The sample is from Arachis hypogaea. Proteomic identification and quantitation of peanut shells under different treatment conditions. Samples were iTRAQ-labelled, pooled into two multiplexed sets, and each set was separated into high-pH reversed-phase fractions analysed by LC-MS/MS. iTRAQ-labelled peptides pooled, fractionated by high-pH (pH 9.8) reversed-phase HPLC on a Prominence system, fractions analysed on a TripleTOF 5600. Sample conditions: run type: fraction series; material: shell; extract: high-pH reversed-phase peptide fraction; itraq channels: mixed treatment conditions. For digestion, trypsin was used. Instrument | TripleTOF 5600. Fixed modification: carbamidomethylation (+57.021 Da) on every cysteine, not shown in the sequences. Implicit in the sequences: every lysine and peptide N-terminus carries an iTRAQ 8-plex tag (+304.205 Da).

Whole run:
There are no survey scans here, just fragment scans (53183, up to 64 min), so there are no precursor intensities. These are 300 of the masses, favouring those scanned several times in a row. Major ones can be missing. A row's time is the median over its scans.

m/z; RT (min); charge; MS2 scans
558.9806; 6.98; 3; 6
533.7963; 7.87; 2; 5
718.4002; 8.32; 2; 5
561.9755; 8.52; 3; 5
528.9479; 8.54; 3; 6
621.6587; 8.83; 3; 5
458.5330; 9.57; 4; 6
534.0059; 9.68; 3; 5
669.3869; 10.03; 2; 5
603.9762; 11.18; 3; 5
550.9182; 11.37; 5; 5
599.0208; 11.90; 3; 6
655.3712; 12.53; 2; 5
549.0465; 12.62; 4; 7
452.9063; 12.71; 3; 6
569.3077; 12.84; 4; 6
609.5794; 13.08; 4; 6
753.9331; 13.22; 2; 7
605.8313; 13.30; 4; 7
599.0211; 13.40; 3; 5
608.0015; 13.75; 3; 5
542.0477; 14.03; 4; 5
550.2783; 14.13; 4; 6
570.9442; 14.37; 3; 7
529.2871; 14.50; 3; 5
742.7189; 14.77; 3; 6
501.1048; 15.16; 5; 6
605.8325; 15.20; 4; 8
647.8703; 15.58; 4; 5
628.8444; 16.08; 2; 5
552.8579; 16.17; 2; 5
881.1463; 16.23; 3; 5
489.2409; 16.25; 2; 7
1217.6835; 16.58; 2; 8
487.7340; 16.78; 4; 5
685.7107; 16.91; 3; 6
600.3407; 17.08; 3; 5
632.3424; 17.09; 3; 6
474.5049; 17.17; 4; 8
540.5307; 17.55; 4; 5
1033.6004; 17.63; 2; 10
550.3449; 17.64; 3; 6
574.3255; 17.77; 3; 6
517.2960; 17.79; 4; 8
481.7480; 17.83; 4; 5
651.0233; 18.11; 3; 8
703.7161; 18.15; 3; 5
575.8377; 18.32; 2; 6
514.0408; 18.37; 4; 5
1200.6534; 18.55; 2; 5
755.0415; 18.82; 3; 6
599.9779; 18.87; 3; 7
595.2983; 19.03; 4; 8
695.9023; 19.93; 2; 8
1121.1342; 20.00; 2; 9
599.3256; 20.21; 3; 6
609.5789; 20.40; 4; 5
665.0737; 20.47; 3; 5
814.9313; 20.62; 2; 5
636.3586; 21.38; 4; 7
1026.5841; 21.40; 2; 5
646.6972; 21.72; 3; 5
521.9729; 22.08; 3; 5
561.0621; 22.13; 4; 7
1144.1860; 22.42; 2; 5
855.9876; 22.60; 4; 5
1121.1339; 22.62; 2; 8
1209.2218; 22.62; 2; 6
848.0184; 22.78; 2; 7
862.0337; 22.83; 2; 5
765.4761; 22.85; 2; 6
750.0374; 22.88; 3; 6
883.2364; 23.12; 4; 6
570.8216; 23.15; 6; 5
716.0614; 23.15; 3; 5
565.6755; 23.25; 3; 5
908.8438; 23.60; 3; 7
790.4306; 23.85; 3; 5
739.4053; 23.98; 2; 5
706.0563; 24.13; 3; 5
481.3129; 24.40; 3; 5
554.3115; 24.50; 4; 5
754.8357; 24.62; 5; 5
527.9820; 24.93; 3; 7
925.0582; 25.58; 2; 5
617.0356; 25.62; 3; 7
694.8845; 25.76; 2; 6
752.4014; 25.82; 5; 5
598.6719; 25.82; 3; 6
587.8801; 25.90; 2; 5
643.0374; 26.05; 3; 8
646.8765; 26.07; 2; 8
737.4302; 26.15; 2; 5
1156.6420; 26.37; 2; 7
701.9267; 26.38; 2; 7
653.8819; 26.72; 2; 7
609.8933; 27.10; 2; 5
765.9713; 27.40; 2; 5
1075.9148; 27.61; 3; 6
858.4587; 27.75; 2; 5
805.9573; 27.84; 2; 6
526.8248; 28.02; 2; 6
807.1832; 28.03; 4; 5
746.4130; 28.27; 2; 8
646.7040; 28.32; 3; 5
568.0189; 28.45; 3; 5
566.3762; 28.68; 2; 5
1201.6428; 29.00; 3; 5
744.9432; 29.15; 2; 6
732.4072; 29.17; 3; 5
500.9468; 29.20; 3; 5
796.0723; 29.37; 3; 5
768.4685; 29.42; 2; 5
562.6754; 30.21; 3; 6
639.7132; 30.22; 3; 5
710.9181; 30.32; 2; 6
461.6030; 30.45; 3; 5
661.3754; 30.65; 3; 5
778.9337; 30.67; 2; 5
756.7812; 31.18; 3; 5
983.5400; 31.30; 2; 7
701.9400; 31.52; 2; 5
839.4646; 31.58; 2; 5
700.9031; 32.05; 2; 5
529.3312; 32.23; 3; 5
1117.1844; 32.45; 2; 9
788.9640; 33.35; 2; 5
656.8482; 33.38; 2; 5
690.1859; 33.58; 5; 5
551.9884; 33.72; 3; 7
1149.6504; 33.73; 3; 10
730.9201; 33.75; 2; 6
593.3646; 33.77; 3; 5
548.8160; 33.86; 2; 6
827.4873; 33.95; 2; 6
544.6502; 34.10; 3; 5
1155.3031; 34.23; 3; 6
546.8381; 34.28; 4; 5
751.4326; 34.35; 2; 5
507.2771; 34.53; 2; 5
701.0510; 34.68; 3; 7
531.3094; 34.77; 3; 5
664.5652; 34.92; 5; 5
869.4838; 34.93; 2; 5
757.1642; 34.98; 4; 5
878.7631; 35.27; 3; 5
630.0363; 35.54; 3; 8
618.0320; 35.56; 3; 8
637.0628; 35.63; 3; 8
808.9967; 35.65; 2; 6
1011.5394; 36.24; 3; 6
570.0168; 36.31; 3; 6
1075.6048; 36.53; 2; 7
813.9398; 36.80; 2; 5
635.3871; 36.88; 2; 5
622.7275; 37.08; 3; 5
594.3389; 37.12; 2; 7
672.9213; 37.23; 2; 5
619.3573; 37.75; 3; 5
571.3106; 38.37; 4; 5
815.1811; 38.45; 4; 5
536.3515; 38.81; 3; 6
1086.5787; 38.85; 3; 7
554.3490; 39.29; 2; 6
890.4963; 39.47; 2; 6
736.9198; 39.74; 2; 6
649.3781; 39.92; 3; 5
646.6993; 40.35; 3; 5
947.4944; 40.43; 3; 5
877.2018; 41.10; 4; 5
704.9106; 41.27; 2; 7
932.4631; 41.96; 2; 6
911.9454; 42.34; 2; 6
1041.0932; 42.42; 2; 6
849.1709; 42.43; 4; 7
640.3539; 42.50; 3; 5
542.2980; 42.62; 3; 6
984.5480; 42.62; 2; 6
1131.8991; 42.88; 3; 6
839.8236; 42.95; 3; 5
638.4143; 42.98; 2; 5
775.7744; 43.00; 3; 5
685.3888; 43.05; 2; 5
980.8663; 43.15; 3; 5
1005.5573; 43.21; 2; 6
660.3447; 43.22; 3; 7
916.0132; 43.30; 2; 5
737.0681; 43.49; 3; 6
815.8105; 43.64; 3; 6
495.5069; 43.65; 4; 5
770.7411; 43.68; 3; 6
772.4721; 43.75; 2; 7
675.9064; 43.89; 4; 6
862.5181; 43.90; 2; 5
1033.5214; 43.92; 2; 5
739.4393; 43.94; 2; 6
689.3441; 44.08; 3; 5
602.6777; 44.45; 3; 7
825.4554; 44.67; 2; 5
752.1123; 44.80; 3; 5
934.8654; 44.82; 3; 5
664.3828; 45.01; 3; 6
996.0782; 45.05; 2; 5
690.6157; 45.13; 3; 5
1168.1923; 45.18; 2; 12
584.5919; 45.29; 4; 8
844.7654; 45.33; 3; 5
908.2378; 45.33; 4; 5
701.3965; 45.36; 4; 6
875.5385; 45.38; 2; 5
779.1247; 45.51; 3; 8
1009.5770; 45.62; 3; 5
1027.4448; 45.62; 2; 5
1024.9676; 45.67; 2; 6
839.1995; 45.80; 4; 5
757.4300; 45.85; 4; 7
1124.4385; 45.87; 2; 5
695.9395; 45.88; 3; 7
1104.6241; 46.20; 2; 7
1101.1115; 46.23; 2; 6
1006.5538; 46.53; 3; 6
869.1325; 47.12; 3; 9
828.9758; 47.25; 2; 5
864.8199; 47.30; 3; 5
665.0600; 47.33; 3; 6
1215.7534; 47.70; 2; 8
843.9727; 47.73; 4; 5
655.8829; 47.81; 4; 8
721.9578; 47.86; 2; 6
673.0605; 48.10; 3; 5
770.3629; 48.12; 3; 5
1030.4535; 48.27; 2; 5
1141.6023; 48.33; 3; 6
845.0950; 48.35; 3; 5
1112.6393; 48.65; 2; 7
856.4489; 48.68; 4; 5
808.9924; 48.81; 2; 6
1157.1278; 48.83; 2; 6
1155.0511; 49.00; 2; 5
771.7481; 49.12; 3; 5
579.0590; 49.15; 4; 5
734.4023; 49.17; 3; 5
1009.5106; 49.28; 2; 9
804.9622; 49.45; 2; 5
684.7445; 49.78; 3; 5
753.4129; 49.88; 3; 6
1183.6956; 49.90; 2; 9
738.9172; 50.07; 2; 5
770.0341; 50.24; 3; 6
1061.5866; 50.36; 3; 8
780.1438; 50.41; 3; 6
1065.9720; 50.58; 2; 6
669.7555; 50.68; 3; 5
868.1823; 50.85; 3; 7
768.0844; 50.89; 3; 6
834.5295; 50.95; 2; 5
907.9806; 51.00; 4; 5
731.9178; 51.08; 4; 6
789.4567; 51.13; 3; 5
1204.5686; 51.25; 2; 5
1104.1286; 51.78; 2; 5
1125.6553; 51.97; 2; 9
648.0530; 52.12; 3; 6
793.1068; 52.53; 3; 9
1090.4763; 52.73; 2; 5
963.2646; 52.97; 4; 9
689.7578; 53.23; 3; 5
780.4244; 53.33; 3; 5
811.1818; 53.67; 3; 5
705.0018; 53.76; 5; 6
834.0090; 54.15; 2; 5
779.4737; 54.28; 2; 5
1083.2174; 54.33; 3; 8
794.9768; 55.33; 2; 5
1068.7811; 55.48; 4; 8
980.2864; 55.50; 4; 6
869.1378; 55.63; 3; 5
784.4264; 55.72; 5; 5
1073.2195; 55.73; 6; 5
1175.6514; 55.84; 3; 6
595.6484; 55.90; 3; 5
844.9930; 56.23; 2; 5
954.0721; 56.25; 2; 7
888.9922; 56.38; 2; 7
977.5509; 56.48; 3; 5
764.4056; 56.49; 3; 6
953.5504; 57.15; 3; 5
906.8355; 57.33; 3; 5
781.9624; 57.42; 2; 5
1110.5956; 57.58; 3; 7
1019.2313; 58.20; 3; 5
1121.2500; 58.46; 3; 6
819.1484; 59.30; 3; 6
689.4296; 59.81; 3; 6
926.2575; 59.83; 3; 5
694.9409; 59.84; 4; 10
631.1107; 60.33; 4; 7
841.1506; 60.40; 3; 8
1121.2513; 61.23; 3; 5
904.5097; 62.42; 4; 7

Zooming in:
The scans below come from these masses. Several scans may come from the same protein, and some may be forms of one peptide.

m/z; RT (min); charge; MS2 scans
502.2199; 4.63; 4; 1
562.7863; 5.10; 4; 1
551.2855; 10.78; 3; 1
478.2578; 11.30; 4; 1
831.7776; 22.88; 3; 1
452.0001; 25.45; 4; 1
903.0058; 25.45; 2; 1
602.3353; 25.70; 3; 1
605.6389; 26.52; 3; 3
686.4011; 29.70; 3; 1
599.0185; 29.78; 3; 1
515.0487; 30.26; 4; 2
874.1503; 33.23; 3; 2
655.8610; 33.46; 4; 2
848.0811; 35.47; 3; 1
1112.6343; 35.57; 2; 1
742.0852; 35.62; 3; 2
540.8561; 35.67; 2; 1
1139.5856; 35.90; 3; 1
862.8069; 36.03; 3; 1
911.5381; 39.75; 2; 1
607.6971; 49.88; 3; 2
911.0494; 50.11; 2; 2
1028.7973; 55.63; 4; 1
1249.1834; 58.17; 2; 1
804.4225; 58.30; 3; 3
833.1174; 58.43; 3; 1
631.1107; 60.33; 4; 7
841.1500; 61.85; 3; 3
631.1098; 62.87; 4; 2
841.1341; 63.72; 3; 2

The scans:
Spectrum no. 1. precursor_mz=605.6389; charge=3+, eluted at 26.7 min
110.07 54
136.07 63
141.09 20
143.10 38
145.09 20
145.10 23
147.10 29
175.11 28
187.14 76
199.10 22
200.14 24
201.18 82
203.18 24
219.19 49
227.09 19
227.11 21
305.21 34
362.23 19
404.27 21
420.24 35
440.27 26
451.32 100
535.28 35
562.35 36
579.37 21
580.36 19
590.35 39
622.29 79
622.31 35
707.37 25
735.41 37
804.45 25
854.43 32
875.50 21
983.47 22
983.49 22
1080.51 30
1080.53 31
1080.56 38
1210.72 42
Peak assignments: no assignments
Call: none found

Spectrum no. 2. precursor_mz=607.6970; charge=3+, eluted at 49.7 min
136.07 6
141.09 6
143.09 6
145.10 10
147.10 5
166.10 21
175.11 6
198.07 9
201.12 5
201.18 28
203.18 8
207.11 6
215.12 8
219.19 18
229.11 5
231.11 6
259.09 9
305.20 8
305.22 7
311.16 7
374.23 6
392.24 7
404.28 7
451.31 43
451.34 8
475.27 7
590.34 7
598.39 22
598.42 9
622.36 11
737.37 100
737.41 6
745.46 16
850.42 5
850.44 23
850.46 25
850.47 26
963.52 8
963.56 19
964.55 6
Peak assignments: 451.31 y1 +K, 598.39 y2 +F, 745.46 y3 +F, 392.24 b1 +S, 737.37 b4 +TED, 850.44 b5 +L, 963.52 b6 +L, 475.27 b2-18
Call: STEDLLLFFK (0.99)
Source protein: Glycerol-3-phosphate acyltransferase RAM2 (Ahy_B09g098433, A0A444XR76)

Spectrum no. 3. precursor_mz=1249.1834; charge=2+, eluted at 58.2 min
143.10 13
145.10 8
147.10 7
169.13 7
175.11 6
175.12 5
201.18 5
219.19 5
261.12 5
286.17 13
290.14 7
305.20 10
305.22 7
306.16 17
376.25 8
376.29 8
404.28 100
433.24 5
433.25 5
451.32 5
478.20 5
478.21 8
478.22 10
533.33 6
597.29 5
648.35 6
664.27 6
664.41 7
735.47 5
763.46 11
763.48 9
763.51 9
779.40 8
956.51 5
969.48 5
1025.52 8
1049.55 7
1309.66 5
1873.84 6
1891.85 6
Peak assignments: 175.12 y1 +R, 306.16 y2 +M, 478.21 y4 +GD, 664.27 y6 +AD, 404.28 b1 +V, 664.41 b3 +PY, 763.46 b4 +V, 735.47 a4, 261.12 int. PY, 597.29 int. PEGLEA
Call: VPYVPEGLEAIIFTADGDMR (0.90)
Source protein: AAA+ ATPase domain-containing protein (Ahy_A01g002334, A0A445EQV1)

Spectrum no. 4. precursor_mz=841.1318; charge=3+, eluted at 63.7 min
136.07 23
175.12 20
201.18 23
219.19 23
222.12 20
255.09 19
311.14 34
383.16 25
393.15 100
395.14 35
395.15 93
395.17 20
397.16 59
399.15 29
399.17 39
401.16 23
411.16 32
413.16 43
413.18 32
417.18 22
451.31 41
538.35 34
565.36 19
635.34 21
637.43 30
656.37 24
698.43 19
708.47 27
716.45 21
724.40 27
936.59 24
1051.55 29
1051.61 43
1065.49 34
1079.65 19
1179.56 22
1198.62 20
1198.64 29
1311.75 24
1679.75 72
Peak assignments: 451.31 y1 +K, 538.35 y2 +S, 637.43 y3 +V, 708.47 y4 +A, 1079.65 y9, 724.40 b5, 1198.64 b9, 1311.75 b10 +L
Call: GASGFLVDFLMGGVSAAVSK (0.90)
Source protein: ADP/ATP translocase (Ahy_B08g093459, A0A444Y6B9)

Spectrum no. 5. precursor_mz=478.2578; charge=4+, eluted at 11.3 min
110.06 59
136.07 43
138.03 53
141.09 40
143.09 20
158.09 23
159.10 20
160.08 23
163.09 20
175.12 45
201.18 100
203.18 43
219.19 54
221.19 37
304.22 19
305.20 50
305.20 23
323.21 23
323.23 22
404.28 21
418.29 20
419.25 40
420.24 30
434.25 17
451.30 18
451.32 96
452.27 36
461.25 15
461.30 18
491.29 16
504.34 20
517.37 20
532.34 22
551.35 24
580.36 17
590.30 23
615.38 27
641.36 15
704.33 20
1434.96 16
Peak assignments: no assignments
Call: unassigned

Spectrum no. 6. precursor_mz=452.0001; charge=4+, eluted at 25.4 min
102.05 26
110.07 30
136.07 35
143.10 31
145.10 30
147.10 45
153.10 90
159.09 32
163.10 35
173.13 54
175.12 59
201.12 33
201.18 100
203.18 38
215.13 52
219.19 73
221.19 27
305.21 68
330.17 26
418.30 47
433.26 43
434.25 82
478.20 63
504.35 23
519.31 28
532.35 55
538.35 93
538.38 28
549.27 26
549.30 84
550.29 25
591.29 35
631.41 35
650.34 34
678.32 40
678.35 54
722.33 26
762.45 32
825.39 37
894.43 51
Peak assignments: 538.35 y2 +SK, 434.25 b1 +E, 549.27 b2 +D, 678.32 b3 +E, 825.39 b4 +F
Call: EDEFSLELSK (0.98)
Source protein: Glycerol-3-phosphate acyltransferase RAM2 (Ahy_B09g098433, A0A444XR76)

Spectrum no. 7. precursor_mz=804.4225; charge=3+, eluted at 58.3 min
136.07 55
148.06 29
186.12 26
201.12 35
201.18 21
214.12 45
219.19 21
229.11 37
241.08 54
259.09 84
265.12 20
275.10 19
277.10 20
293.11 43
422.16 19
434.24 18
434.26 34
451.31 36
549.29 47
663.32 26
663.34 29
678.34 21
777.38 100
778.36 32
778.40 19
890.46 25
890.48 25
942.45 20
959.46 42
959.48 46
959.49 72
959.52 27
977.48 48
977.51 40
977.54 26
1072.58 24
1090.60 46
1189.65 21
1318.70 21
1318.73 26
Peak assignments: 277.10 y2 +EE, 434.26 b1 +E, 549.29 b2 +D, 663.32 b3 +N, 777.38 b4 +N, 890.46 b5 +L, 977.48 b6 +S, 1189.65 b8 +LV, 1318.70 b9 +E, 259.09 y2-18, 959.48 b6-18, 1072.58 b7-18, 422.16 int. EYE
Call: EDNNLSLVEYELVNVVEE (0.99)
Source protein: Single-stranded DNA binding protein Ssb-like OB fold domain-containing protein (Ahy_A03g015201, A0A445DZZ3)

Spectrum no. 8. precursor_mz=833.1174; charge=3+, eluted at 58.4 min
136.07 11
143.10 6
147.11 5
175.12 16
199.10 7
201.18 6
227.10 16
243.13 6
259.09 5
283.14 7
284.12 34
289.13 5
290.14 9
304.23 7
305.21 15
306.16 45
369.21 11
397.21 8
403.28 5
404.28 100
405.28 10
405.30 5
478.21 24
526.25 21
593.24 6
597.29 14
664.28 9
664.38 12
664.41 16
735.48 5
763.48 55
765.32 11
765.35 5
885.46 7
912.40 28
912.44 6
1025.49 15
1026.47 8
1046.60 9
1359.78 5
Same neutral mass as scan 3, at another charge and at about the same time. Shared peaks include scan 3's b1, b3, b4, y1, y2, y4 and y6.
Peak assignments: 175.12 y1 +R, 306.16 y2 +M, 478.21 y4 +GD, 593.24 y5 +D, 664.28 y6 +A, 765.32 y7 +T, 912.40 y8 +F, 1025.49 y9 +I, 404.28 b1 +V, 664.41 b3 +PY, 763.48 b4 +V, 1046.60 b7 +PEG, 1359.78 b10 +LEA, 289.13 y2-17, 735.48 a4, 397.21 int. PEGL, 526.25 int. PEGLE, 597.29 int. PEGLEA
Call: VPYVPEGLEAIIFTADGDMR (0.99)
Source protein: AAA+ ATPase domain-containing protein (Ahy_A01g002334, A0A445EQV1)

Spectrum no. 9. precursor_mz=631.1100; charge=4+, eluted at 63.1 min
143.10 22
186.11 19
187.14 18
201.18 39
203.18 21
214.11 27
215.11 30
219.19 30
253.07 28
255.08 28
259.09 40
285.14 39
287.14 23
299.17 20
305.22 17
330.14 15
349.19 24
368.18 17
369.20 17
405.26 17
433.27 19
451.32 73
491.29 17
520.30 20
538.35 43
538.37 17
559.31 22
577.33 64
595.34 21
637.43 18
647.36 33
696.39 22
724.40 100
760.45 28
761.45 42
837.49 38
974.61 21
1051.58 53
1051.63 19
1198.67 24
The same neutral mass as scan 4, in a different charge state. The peaks in common include that scan's b5, b9, y1, y2 and y3.
Peak assignments: 451.32 y1 +K, 538.35 y2 +S, 637.43 y3 +V, 433.27 b2 +GA, 520.30 b3 +S, 577.33 b4 +G, 724.40 b5 +F, 837.49 b6 +L, 1051.58 b8 +VD, 1198.67 b9 +F, 559.31 b4-18, 305.22 tag ion
Call: GASGFLVDFLMGGVSAAVSK (0.90)
Source protein: ADP/ATP translocase (Ahy_B08g093459, A0A444Y6B9)

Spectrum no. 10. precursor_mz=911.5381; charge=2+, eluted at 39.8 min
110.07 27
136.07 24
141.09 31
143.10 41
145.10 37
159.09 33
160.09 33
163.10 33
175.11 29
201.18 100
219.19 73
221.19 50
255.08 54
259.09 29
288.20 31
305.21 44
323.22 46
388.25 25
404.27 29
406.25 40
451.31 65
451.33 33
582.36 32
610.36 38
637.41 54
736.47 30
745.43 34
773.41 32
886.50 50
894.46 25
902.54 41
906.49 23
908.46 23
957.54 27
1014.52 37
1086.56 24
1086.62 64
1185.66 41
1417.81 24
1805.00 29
Peak assignments: 451.33 y1 +K, 637.41 y2 +W, 736.47 y3 +V, 610.36 b3 +TGF, 773.41 b4 +Y, 886.50 b5 +L, 957.54 b6 +A, 1086.56 b7 +E, 1185.66 b8 +V, 582.36 a3, 745.43 a4, 902.54 p-18^2+
Call: TGFYLAEVWK (0.99)
Source protein: EXPERA domain-containing protein (Ahy_B10g105733, A0A444X8T3)

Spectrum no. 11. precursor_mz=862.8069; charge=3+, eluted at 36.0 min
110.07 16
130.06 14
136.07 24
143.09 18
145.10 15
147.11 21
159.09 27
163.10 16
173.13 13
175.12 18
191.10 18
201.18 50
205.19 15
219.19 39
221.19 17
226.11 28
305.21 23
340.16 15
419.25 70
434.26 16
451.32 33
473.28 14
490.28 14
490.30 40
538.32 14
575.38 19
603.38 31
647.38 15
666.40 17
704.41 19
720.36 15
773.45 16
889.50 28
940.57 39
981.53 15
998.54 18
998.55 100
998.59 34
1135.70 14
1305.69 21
Peak assignments: 175.12 y1 +R, 473.28 y4 +VQA, 998.54 y9, 419.25 b1 +N, 490.30 b2 +A, 603.38 b3 +I, 704.41 b4 +T, 889.50 b6 +AN, 575.38 a3, 340.16 int. PQN
Call: NAITANWDDIGIPQNSVVQAR (0.90)
Source protein: Alpha-galactosidase (Ahy_A10g050066, A0A445B8K1)

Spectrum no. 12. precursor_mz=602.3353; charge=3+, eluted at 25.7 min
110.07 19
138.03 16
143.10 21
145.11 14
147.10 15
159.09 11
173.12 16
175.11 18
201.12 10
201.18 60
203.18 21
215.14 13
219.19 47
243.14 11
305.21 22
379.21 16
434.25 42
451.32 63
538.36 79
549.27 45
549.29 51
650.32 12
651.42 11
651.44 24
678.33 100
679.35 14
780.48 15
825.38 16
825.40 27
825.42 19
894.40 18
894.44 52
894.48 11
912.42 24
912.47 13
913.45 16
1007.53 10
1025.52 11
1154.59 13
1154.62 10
Same neutral mass as scan 6, at another charge and at about the same time. Recurring here: that scan's b1, b2, b3, b4 and y2.
Peak assignments: 451.32 y1 +K, 538.36 y2 +S, 651.44 y3 +L, 780.48 y4 +E, 434.25 b1 +E, 549.27 b2 +D, 678.33 b3 +E, 825.40 b4 +F, 912.42 b5 +S, 1025.52 b6 +L, 894.40 b5-18, 650.32 a3, 201.12 int. SL, 243.14 int. LE
Call: EDEFSLELSK (0.99)
Source protein: Glycerol-3-phosphate acyltransferase RAM2 (Ahy_B09g098433, A0A444XR76)

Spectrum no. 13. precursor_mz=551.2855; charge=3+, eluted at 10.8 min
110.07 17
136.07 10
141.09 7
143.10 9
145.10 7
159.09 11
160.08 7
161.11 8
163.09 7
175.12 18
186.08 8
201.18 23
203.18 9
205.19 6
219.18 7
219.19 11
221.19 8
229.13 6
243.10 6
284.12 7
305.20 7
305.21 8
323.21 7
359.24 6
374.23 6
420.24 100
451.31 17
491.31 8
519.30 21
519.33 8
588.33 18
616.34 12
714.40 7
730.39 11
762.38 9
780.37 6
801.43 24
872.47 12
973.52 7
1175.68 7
Peak assignments: 175.12 y1 +R, 359.24 y3 +LA, 616.34 y5 +QE, 730.39 y6 +N, 801.43 y7 +A, 872.47 y8 +A, 973.52 y9 +T, 420.24 b1 +D, 780.37 b4 +VCT, 229.13 y2-17, 762.38 b4-18, 491.31 a2, 305.21 tag ion
Call: DVCTAANQELAR (0.99)
Source protein: Fibronectin type III-like domain-containing protein (Ahy_B03g062198, A0A444ZTH0)

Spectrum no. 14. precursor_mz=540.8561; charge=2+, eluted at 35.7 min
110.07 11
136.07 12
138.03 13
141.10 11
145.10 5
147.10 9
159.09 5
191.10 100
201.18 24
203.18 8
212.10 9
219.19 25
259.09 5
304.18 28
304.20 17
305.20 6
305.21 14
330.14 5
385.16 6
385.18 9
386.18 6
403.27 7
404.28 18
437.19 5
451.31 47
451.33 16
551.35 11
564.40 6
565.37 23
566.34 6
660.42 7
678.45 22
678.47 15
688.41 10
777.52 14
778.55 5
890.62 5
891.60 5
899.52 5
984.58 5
Peak assignments: no assignments
Call: unassigned

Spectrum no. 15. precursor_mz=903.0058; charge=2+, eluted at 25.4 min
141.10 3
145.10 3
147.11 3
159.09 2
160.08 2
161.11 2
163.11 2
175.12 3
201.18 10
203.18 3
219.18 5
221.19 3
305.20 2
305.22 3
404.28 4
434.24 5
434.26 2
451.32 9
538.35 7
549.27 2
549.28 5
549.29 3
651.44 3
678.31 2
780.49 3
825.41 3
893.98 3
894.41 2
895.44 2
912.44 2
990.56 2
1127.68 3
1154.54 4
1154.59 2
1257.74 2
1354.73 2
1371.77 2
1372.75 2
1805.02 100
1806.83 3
Same neutral mass as scan 12, in a different charge state and at about the same time. Shared peaks include that scan's b1, b2, b4, b5, y1, y2, y3 and y4.
Peak assignments: 451.32 y1 +K, 538.35 y2 +S, 651.44 y3 +L, 780.49 y4 +E, 434.26 b1 +E, 549.28 b2 +D, 678.31 b3 +E, 825.41 b4 +F, 912.44 b5 +S, 1154.54 b7 +LE, 1354.73 y9-17, 894.41 b5-18, 893.98 p-18^2+
Call: EDEFSLELSK (0.99)
Source protein: Glycerol-3-phosphate acyltransferase RAM2 (Ahy_B09g098433, A0A444XR76)

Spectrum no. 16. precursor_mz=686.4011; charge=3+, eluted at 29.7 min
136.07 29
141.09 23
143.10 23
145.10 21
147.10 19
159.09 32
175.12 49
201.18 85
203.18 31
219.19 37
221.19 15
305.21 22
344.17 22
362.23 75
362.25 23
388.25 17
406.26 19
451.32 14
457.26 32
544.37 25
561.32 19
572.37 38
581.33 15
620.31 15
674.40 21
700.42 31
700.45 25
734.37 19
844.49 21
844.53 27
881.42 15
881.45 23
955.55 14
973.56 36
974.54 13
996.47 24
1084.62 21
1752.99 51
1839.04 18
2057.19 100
Peak assignments: 175.12 y1 +R, 561.32 y4 +SLW, 674.40 y5 +I, 844.49 y7 +GI, 973.56 y8 +E, 406.26 b1 +T, 1084.62 b4 +MKD, 344.17 y2-17, 457.26 y3-17, 955.55 y8-18, 159.09 immonium W, 305.21 tag ion
Call: TMKDEGIISLWR (0.99)
Source protein: ADP/ATP translocase (Ahy_B08g093459, A0A444Y6B9)

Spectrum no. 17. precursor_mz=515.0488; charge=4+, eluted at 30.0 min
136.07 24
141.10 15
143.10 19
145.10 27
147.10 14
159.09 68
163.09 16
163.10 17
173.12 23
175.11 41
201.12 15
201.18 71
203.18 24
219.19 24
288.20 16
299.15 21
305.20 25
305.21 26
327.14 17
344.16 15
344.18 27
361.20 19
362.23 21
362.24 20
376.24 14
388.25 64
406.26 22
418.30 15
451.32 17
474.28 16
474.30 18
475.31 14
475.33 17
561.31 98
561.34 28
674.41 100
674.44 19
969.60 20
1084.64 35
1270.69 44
The same neutral mass as scan 16, at another charge and at about the same time. Shared peaks include that scan's b1, b4, y4 and y5.
Peak assignments: 361.20 y2 +WR, 474.28 y3 +L, 561.31 y4 +S, 674.41 y5 +I, 406.26 b1 +T, 969.60 b3 +MK, 1084.64 b4 +D, 1270.69 b6 +EG, 305.21 tag ion
Call: TMKDEGIISLWR (0.99)
Source protein: ADP/ATP translocase (Ahy_B08g093459, A0A444Y6B9)

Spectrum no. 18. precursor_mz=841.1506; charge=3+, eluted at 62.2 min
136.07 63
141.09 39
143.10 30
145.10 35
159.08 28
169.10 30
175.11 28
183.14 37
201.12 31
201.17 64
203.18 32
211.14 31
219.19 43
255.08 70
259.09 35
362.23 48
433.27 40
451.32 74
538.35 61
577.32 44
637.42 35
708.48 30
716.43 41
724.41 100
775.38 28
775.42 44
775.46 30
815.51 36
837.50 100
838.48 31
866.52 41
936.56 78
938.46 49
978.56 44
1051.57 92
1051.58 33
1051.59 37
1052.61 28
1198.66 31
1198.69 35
The same neutral mass as scan 9, at another charge. The peaks in common include that scan's b2, b4, b5, b8, b9, y1, y2 and y3.
Peak assignments: 451.32 y1 +K, 538.35 y2 +S, 637.42 y3 +V, 866.52 y6 +SAA, 362.23 b1 +G, 433.27 b2 +A, 577.32 b4 +SG, 724.41 b5 +F, 936.56 b7 +LV, 1051.58 b8 +D, 1198.66 b9 +F
Call: GASGFLVDFLMGGVSAAVSK (0.99)
Source protein: ADP/ATP translocase (Ahy_B08g093459, A0A444Y6B9)

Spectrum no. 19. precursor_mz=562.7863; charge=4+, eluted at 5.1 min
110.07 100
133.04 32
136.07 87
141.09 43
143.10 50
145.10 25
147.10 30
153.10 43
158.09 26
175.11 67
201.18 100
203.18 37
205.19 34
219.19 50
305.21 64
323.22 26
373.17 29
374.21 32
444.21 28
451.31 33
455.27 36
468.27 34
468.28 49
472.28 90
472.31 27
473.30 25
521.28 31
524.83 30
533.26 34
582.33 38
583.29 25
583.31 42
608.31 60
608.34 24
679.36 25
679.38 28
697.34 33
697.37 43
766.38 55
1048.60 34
Peak assignments: 472.28 y4, 524.83 y7^2+ +GSK, 582.33 y8^2+ +D, 468.28 b1 +Y, 583.31 b2 +D, 697.34 b3 +N, 455.27 y4-17
Call: YDNCNNDGSKPTVR (0.90)
Source protein: Alpha-galactosidase (Ahy_A10g050066, A0A445B8K1)

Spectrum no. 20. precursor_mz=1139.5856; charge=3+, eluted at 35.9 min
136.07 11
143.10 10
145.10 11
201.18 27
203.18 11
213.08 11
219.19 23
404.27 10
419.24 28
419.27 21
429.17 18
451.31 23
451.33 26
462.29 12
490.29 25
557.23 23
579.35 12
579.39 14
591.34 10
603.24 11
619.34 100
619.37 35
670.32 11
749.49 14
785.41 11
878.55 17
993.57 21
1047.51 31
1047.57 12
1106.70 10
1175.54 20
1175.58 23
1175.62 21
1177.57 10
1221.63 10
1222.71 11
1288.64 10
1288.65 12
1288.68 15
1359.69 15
Peak assignments: 451.33 y1 +K, 749.49 y4 +GLQ, 993.57 y6 +DE, 419.27 b1 +N, 490.29 b2 +A, 619.34 b3 +E, 1047.51 b7, 1175.54 b8 +Q, 1288.64 b9 +I, 1359.69 b10 +A, 785.41 b5-18, 462.29 a2, 591.34 a3, 429.17 int. PSED, 603.24 int. PDFQD
Call: NAEPSEDQIAYEGPDFQDLDEGLQK (0.90)
Source protein: a variant or close relative of Mitochondrial glycoprotein (Ahy_B07g087860, A0A444YD64)

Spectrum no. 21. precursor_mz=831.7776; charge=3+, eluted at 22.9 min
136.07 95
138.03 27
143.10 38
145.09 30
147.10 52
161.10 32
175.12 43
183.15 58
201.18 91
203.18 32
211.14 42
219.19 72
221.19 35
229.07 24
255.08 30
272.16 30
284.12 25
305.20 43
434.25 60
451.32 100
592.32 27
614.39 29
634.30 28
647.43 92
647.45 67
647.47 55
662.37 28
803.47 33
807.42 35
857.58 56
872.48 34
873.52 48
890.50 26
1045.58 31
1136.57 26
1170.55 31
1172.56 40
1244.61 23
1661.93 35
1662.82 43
Peak assignments: 451.32 y1 +K, 614.39 y2 +Y, 873.52 y5 +SAT, 434.25 b1 +E, 890.50 b5, 1136.57 b7 +MD
Call: ETIELMDEQNLSATYK (0.40)

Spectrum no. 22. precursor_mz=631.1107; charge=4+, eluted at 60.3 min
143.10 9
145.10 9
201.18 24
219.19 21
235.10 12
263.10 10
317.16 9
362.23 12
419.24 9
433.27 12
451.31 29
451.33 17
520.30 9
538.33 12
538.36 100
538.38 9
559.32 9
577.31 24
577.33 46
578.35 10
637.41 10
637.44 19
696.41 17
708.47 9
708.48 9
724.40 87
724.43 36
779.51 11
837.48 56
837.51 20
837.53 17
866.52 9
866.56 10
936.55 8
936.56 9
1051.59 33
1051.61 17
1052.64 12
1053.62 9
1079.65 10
Same precursor as scan 9, but 3 min earlier. Shared peaks include that scan's b2, b3, b4, b5, b6, b8 and y2.
Peak assignments: 451.31 y1 +K, 538.36 y2 +S, 637.41 y3 +V, 708.47 y4 +A, 866.52 y6 +SA, 1079.65 y9 +GGV, 362.23 b1 +G, 433.27 b2 +A, 520.30 b3 +S, 577.33 b4 +G, 724.40 b5 +F, 837.48 b6 +L, 936.55 b7 +V, 1051.59 b8 +D, 559.32 b4-18, 263.10 int. DF
Call: GASGFLVDFLMGGVSAAVSK (0.99)
Source protein: ADP/ATP translocase (Ahy_B08g093459, A0A444Y6B9)

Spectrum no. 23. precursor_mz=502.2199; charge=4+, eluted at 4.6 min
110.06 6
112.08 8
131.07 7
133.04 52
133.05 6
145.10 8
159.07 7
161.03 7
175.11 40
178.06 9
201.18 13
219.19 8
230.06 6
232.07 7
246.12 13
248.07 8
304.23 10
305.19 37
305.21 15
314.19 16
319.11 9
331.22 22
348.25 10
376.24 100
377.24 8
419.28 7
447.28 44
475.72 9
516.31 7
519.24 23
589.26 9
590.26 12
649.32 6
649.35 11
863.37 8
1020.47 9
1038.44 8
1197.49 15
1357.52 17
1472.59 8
Peak assignments: 331.22 y2 +RR, 475.72 y7^2+, 519.24 y8^2+ +S, 1197.49 y9 +C, 1357.52 y10 +C, 376.24 b1 +A, 447.28 b2 +A, 649.35 b4 +SD, 314.19 y2-17, 589.26 y4-17, 516.31 b3-18, 1038.44 b7-18, 348.25 a1, 319.11 int. CSA
Call: AASDCCSACICDRR (0.99)
Source protein: Bowman-Birk type proteinase inhibitor B-II (DS421_19g657400, A0A6B9V9B1)

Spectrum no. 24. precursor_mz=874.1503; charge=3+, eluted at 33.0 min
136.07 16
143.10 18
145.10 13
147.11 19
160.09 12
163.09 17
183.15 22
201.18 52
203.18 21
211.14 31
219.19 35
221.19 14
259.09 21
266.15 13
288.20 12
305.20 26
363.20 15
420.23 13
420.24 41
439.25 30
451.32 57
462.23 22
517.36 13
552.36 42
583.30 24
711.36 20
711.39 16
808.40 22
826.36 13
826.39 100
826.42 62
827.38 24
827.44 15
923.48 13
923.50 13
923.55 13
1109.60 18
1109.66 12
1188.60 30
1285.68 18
Peak assignments: 451.32 y1 +K, 552.36 y2 +T, 923.55 y5 +EEL, 1109.60 y7 +DA, 420.24 b1 +D, 583.30 b2 +Y, 711.36 b3 +Q, 826.39 b4 +D, 1188.60 b8, 363.20 int. PPPA, 439.25 int. PLID
Call: DYQDPPPAPLIDAEELTK (0.99)
Source protein: Aquaporin (Ahy_B09g094557, A0A444XC54)

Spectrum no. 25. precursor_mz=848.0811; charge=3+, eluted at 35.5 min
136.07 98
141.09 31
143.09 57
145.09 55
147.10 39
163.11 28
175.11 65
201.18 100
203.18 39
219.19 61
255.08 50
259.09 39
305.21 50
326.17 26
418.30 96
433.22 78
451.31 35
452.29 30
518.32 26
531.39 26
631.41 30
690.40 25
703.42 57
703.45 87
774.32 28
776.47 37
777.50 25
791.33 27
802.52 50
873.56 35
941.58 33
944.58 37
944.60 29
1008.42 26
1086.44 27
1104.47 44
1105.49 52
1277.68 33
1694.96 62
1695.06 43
Peak assignments: 433.22 y4, 791.33 y7 +QDD, 1104.47 y10 +PSE, 418.30 b1 +L, 531.39 b2 +L, 944.58 b7, 1086.44 y10-18
Call: LLGDVAAYTDDPSEQDDSGNR (0.90)
Source protein: Phosphoinositide phosphatase SAC9 (Ahy_A03g011431, A0A445DQQ3)

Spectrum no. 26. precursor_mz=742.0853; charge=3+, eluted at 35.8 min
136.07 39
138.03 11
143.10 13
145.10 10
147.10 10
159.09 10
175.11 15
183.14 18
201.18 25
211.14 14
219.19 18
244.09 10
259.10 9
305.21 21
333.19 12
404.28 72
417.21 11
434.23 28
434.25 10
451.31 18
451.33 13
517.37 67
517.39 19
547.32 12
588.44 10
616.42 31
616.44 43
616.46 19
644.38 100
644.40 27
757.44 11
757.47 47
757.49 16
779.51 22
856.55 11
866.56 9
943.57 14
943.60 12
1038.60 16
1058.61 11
Peak assignments: 333.19 y3 +GTR, 434.23 y4 +T, 547.32 y5 +L, 644.38 y6 +P, 757.47 y7 +L, 943.57 y9 +SV, 404.28 b1 +V, 517.37 b2 +L, 616.44 b3 +V, 779.51 b4 +Y, 1038.60 b7 +SGD, 417.21 y4-17, 588.44 a3
Call: VLVYSGDQDSVLPLTGTR (0.99)
Source protein: Carboxypeptidase (Ahy_B02g060232, A0A445AI67)

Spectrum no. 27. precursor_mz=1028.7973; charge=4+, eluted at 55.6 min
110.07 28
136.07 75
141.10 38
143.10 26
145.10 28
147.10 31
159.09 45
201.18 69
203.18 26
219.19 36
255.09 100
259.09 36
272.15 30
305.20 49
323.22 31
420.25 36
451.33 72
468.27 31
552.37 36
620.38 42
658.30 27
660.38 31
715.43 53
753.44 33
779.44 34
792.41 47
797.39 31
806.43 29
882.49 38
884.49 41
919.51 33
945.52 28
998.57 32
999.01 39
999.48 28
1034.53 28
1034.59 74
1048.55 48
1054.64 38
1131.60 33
Peak assignments: 552.37 y2 +TK, 715.43 y3 +Y, 945.52 y5 +TE, 468.27 b1 +Y, 753.44 b4 +TIA, 884.49 b5 +M
Call: YTIAMLGYAEEHETTVLELTYNYGVTEYTK as its M+1 isotope (0.50); YTIAMLGYAEEHETTVLELTYN(+0.98)YGVTEYTK (0.10)
Deamidation and a 13C precursor both add about 1 Da.
Source protein: Lactoylglutathione lyase (Ahy_A04g021207, A0A445DJL0), if the peptide is right

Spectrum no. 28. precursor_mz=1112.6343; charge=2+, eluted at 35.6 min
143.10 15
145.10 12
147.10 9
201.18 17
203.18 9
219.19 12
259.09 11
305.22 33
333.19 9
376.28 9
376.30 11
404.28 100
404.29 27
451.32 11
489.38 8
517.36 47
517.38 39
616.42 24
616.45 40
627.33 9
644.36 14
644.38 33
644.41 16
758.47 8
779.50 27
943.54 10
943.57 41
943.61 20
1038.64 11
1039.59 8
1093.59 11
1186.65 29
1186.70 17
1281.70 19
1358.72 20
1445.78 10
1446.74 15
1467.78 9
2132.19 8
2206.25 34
The same neutral mass as scan 26, at another charge and at about the same time. Shared peaks include scan 26's b1, b2, b4, y3 and y6.
Peak assignments: 333.19 y3 +GTR, 644.38 y6 +PLT, 943.54 y9 +SVL, 1186.65 y11 +QD, 1358.72 y13 +GD, 404.28 b1 +V, 517.36 b2 +L, 779.50 b4 +VY, 1467.78 b11, 305.22 tag ion
Call: VLVYSGDQDSVLPLTGTR (0.99)
Source protein: Carboxypeptidase (Ahy_B02g060232, A0A445AI67)

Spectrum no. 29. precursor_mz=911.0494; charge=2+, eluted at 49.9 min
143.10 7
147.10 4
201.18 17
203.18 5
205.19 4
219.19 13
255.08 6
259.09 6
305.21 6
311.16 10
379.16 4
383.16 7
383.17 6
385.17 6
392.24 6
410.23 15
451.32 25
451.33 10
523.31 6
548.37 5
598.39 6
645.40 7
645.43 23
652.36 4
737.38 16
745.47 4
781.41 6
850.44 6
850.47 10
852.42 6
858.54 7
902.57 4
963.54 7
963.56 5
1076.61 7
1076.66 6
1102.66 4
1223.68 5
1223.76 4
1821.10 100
Same neutral mass as scan 2, at another charge and at about the same time. The peaks in common include that scan's b1, b5, b6, y1, y2 and y3.
Peak assignments: 451.32 y1 +K, 598.39 y2 +F, 745.47 y3 +F, 858.54 y4 +L, 392.24 b1 +S, 850.44 b5, 963.54 b6 +L, 1076.61 b7 +L, 1223.68 b8 +F
Call: STEDLLLFFK (0.99)
Source protein: Glycerol-3-phosphate acyltransferase RAM2 (Ahy_B09g098433, A0A444XR76)

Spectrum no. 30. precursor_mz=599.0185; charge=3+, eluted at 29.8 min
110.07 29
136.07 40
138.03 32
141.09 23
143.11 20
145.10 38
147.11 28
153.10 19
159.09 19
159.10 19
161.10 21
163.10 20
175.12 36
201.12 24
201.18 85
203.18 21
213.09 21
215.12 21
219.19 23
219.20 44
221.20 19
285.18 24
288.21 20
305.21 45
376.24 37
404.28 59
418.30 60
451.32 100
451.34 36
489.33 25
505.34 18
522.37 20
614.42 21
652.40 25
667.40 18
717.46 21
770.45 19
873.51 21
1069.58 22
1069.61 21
Peak assignments: no assignments
Call: not identified

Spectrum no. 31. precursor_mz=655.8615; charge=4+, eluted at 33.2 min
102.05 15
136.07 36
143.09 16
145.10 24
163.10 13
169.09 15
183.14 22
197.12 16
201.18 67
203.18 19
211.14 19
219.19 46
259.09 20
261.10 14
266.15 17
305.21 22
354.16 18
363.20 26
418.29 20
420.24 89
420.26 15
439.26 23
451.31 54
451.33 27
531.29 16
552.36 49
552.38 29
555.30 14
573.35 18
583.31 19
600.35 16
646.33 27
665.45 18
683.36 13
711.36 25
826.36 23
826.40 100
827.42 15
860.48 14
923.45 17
The same neutral mass as scan 24, in a different charge state and at about the same time. Shared peaks include scan 24's b1, b2, b3, b4, y1 and y2.
Peak assignments: 451.31 y1 +K, 552.36 y2 +T, 665.45 y3 +L, 555.30 y7^2+, 420.24 b1 +D, 583.31 b2 +Y, 711.36 b3 +Q, 826.40 b4 +D, 923.45 b5 +P, 683.36 a3, 439.26 int. PLID
Call: DYQDPPPAPLIDAEELTK (0.99)
Source protein: Aquaporin (Ahy_B09g094557, A0A444XC54)

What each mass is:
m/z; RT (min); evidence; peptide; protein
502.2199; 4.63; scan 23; AASDCCSACICDRR; Bowman-Birk type proteinase inhibitor B-II (A0A6B9V9B1)
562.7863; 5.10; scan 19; YDNCNNDGSKPTVR; Alpha-galactosidase (A0A445B8K1)
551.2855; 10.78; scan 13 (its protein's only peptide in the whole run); DVCTAANQELAR; Fibronectin type III-like domain-containing protein (A0A444ZTH0) (rests on one peptide)
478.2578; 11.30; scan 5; not assigned; -
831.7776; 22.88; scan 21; ETIELMDEQNLSATYK (only a guess); -
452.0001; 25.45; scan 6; EDEFSLELSK; Glycerol-3-phosphate acyltransferase RAM2 (A0A444XR76)
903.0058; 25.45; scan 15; EDEFSLELSK; Glycerol-3-phosphate acyltransferase RAM2 (A0A444XR76)
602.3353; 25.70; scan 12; EDEFSLELSK; Glycerol-3-phosphate acyltransferase RAM2 (A0A444XR76)
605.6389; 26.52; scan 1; not assigned; -
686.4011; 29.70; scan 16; TMKDEGIISLWR; ADP/ATP translocase (A0A444Y6B9)
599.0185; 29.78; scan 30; not assigned; -
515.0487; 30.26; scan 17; TMKDEGIISLWR; ADP/ATP translocase (A0A444Y6B9)
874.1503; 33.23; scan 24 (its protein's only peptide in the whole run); DYQDPPPAPLIDAEELTK; Aquaporin (A0A444XC54) (rests on one peptide)
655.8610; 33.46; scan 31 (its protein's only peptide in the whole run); DYQDPPPAPLIDAEELTK; Aquaporin (A0A444XC54) (rests on one peptide)
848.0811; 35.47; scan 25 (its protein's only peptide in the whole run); LLGDVAAYTDDPSEQDDSGNR; Phosphoinositide phosphatase SAC9 (A0A445DQQ3) (rests on one peptide)
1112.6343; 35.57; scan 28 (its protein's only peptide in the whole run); VLVYSGDQDSVLPLTGTR; Carboxypeptidase (A0A445AI67) (rests on one peptide)
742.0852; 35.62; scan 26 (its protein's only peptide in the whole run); VLVYSGDQDSVLPLTGTR; Carboxypeptidase (A0A445AI67) (rests on one peptide)
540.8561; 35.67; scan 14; not assigned; -
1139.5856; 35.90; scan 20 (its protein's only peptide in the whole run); NAEPSEDQIAYEGPDFQDLDEGLQK; a variant or close relative of Mitochondrial glycoprotein (A0A444YD64) (rests on one peptide)
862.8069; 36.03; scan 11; NAITANWDDIGIPQNSVVQAR; Alpha-galactosidase (A0A445B8K1)
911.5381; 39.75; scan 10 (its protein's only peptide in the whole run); TGFYLAEVWK; EXPERA domain-containing protein (A0A444X8T3) (rests on one peptide)
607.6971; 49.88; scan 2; STEDLLLFFK; Glycerol-3-phosphate acyltransferase RAM2 (A0A444XR76)
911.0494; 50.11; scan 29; STEDLLLFFK; Glycerol-3-phosphate acyltransferase RAM2 (A0A444XR76)
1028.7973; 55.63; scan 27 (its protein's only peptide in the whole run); YTIAMLGYAEEHETTVLELTYNYGVTEYTK as its M+1 isotope (only a guess); Lactoylglutathione lyase (A0A445DJL0), if the peptide is right (rests on one peptide)
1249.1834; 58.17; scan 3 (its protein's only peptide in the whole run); VPYVPEGLEAIIFTADGDMR; AAA+ ATPase domain-containing protein (A0A445EQV1) (rests on one peptide)
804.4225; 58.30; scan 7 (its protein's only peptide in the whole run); EDNNLSLVEYELVNVVEE; Single-stranded DNA binding protein Ssb-like OB fold domain-containing protein (A0A445DZZ3) (rests on one peptide)
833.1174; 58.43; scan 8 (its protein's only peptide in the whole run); VPYVPEGLEAIIFTADGDMR; AAA+ ATPase domain-containing protein (A0A445EQV1) (rests on one peptide)
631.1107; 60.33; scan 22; GASGFLVDFLMGGVSAAVSK; ADP/ATP translocase (A0A444Y6B9)
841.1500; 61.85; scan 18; GASGFLVDFLMGGVSAAVSK; ADP/ATP translocase (A0A444Y6B9)
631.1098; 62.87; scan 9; GASGFLVDFLMGGVSAAVSK; ADP/ATP translocase (A0A444Y6B9)
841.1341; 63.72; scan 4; GASGFLVDFLMGGVSAAVSK; ADP/ATP translocase (A0A444Y6B9)

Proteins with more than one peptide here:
- Scans 2, 6, 12, 15 and 29: 2 peptides of Glycerol-3-phosphate acyltransferase RAM2 (Ahy_B09g098433, A0A444XR76). These scans cover residues 681-690 and 806-815 of its 1629 residues.
- Scans 4, 9, 16, 17, 18 and 22: 2 peptides of ADP/ATP translocase (Ahy_B08g093459, A0A444Y6B9). These scans cover residues 67-86 and 125-136 of its 371 residues.
- Scans 11 and 19: 2 peptides of Alpha-galactosidase (Ahy_A10g050066, A0A445B8K1). These scans cover residues 172-185 and 354-374 of its 408 residues.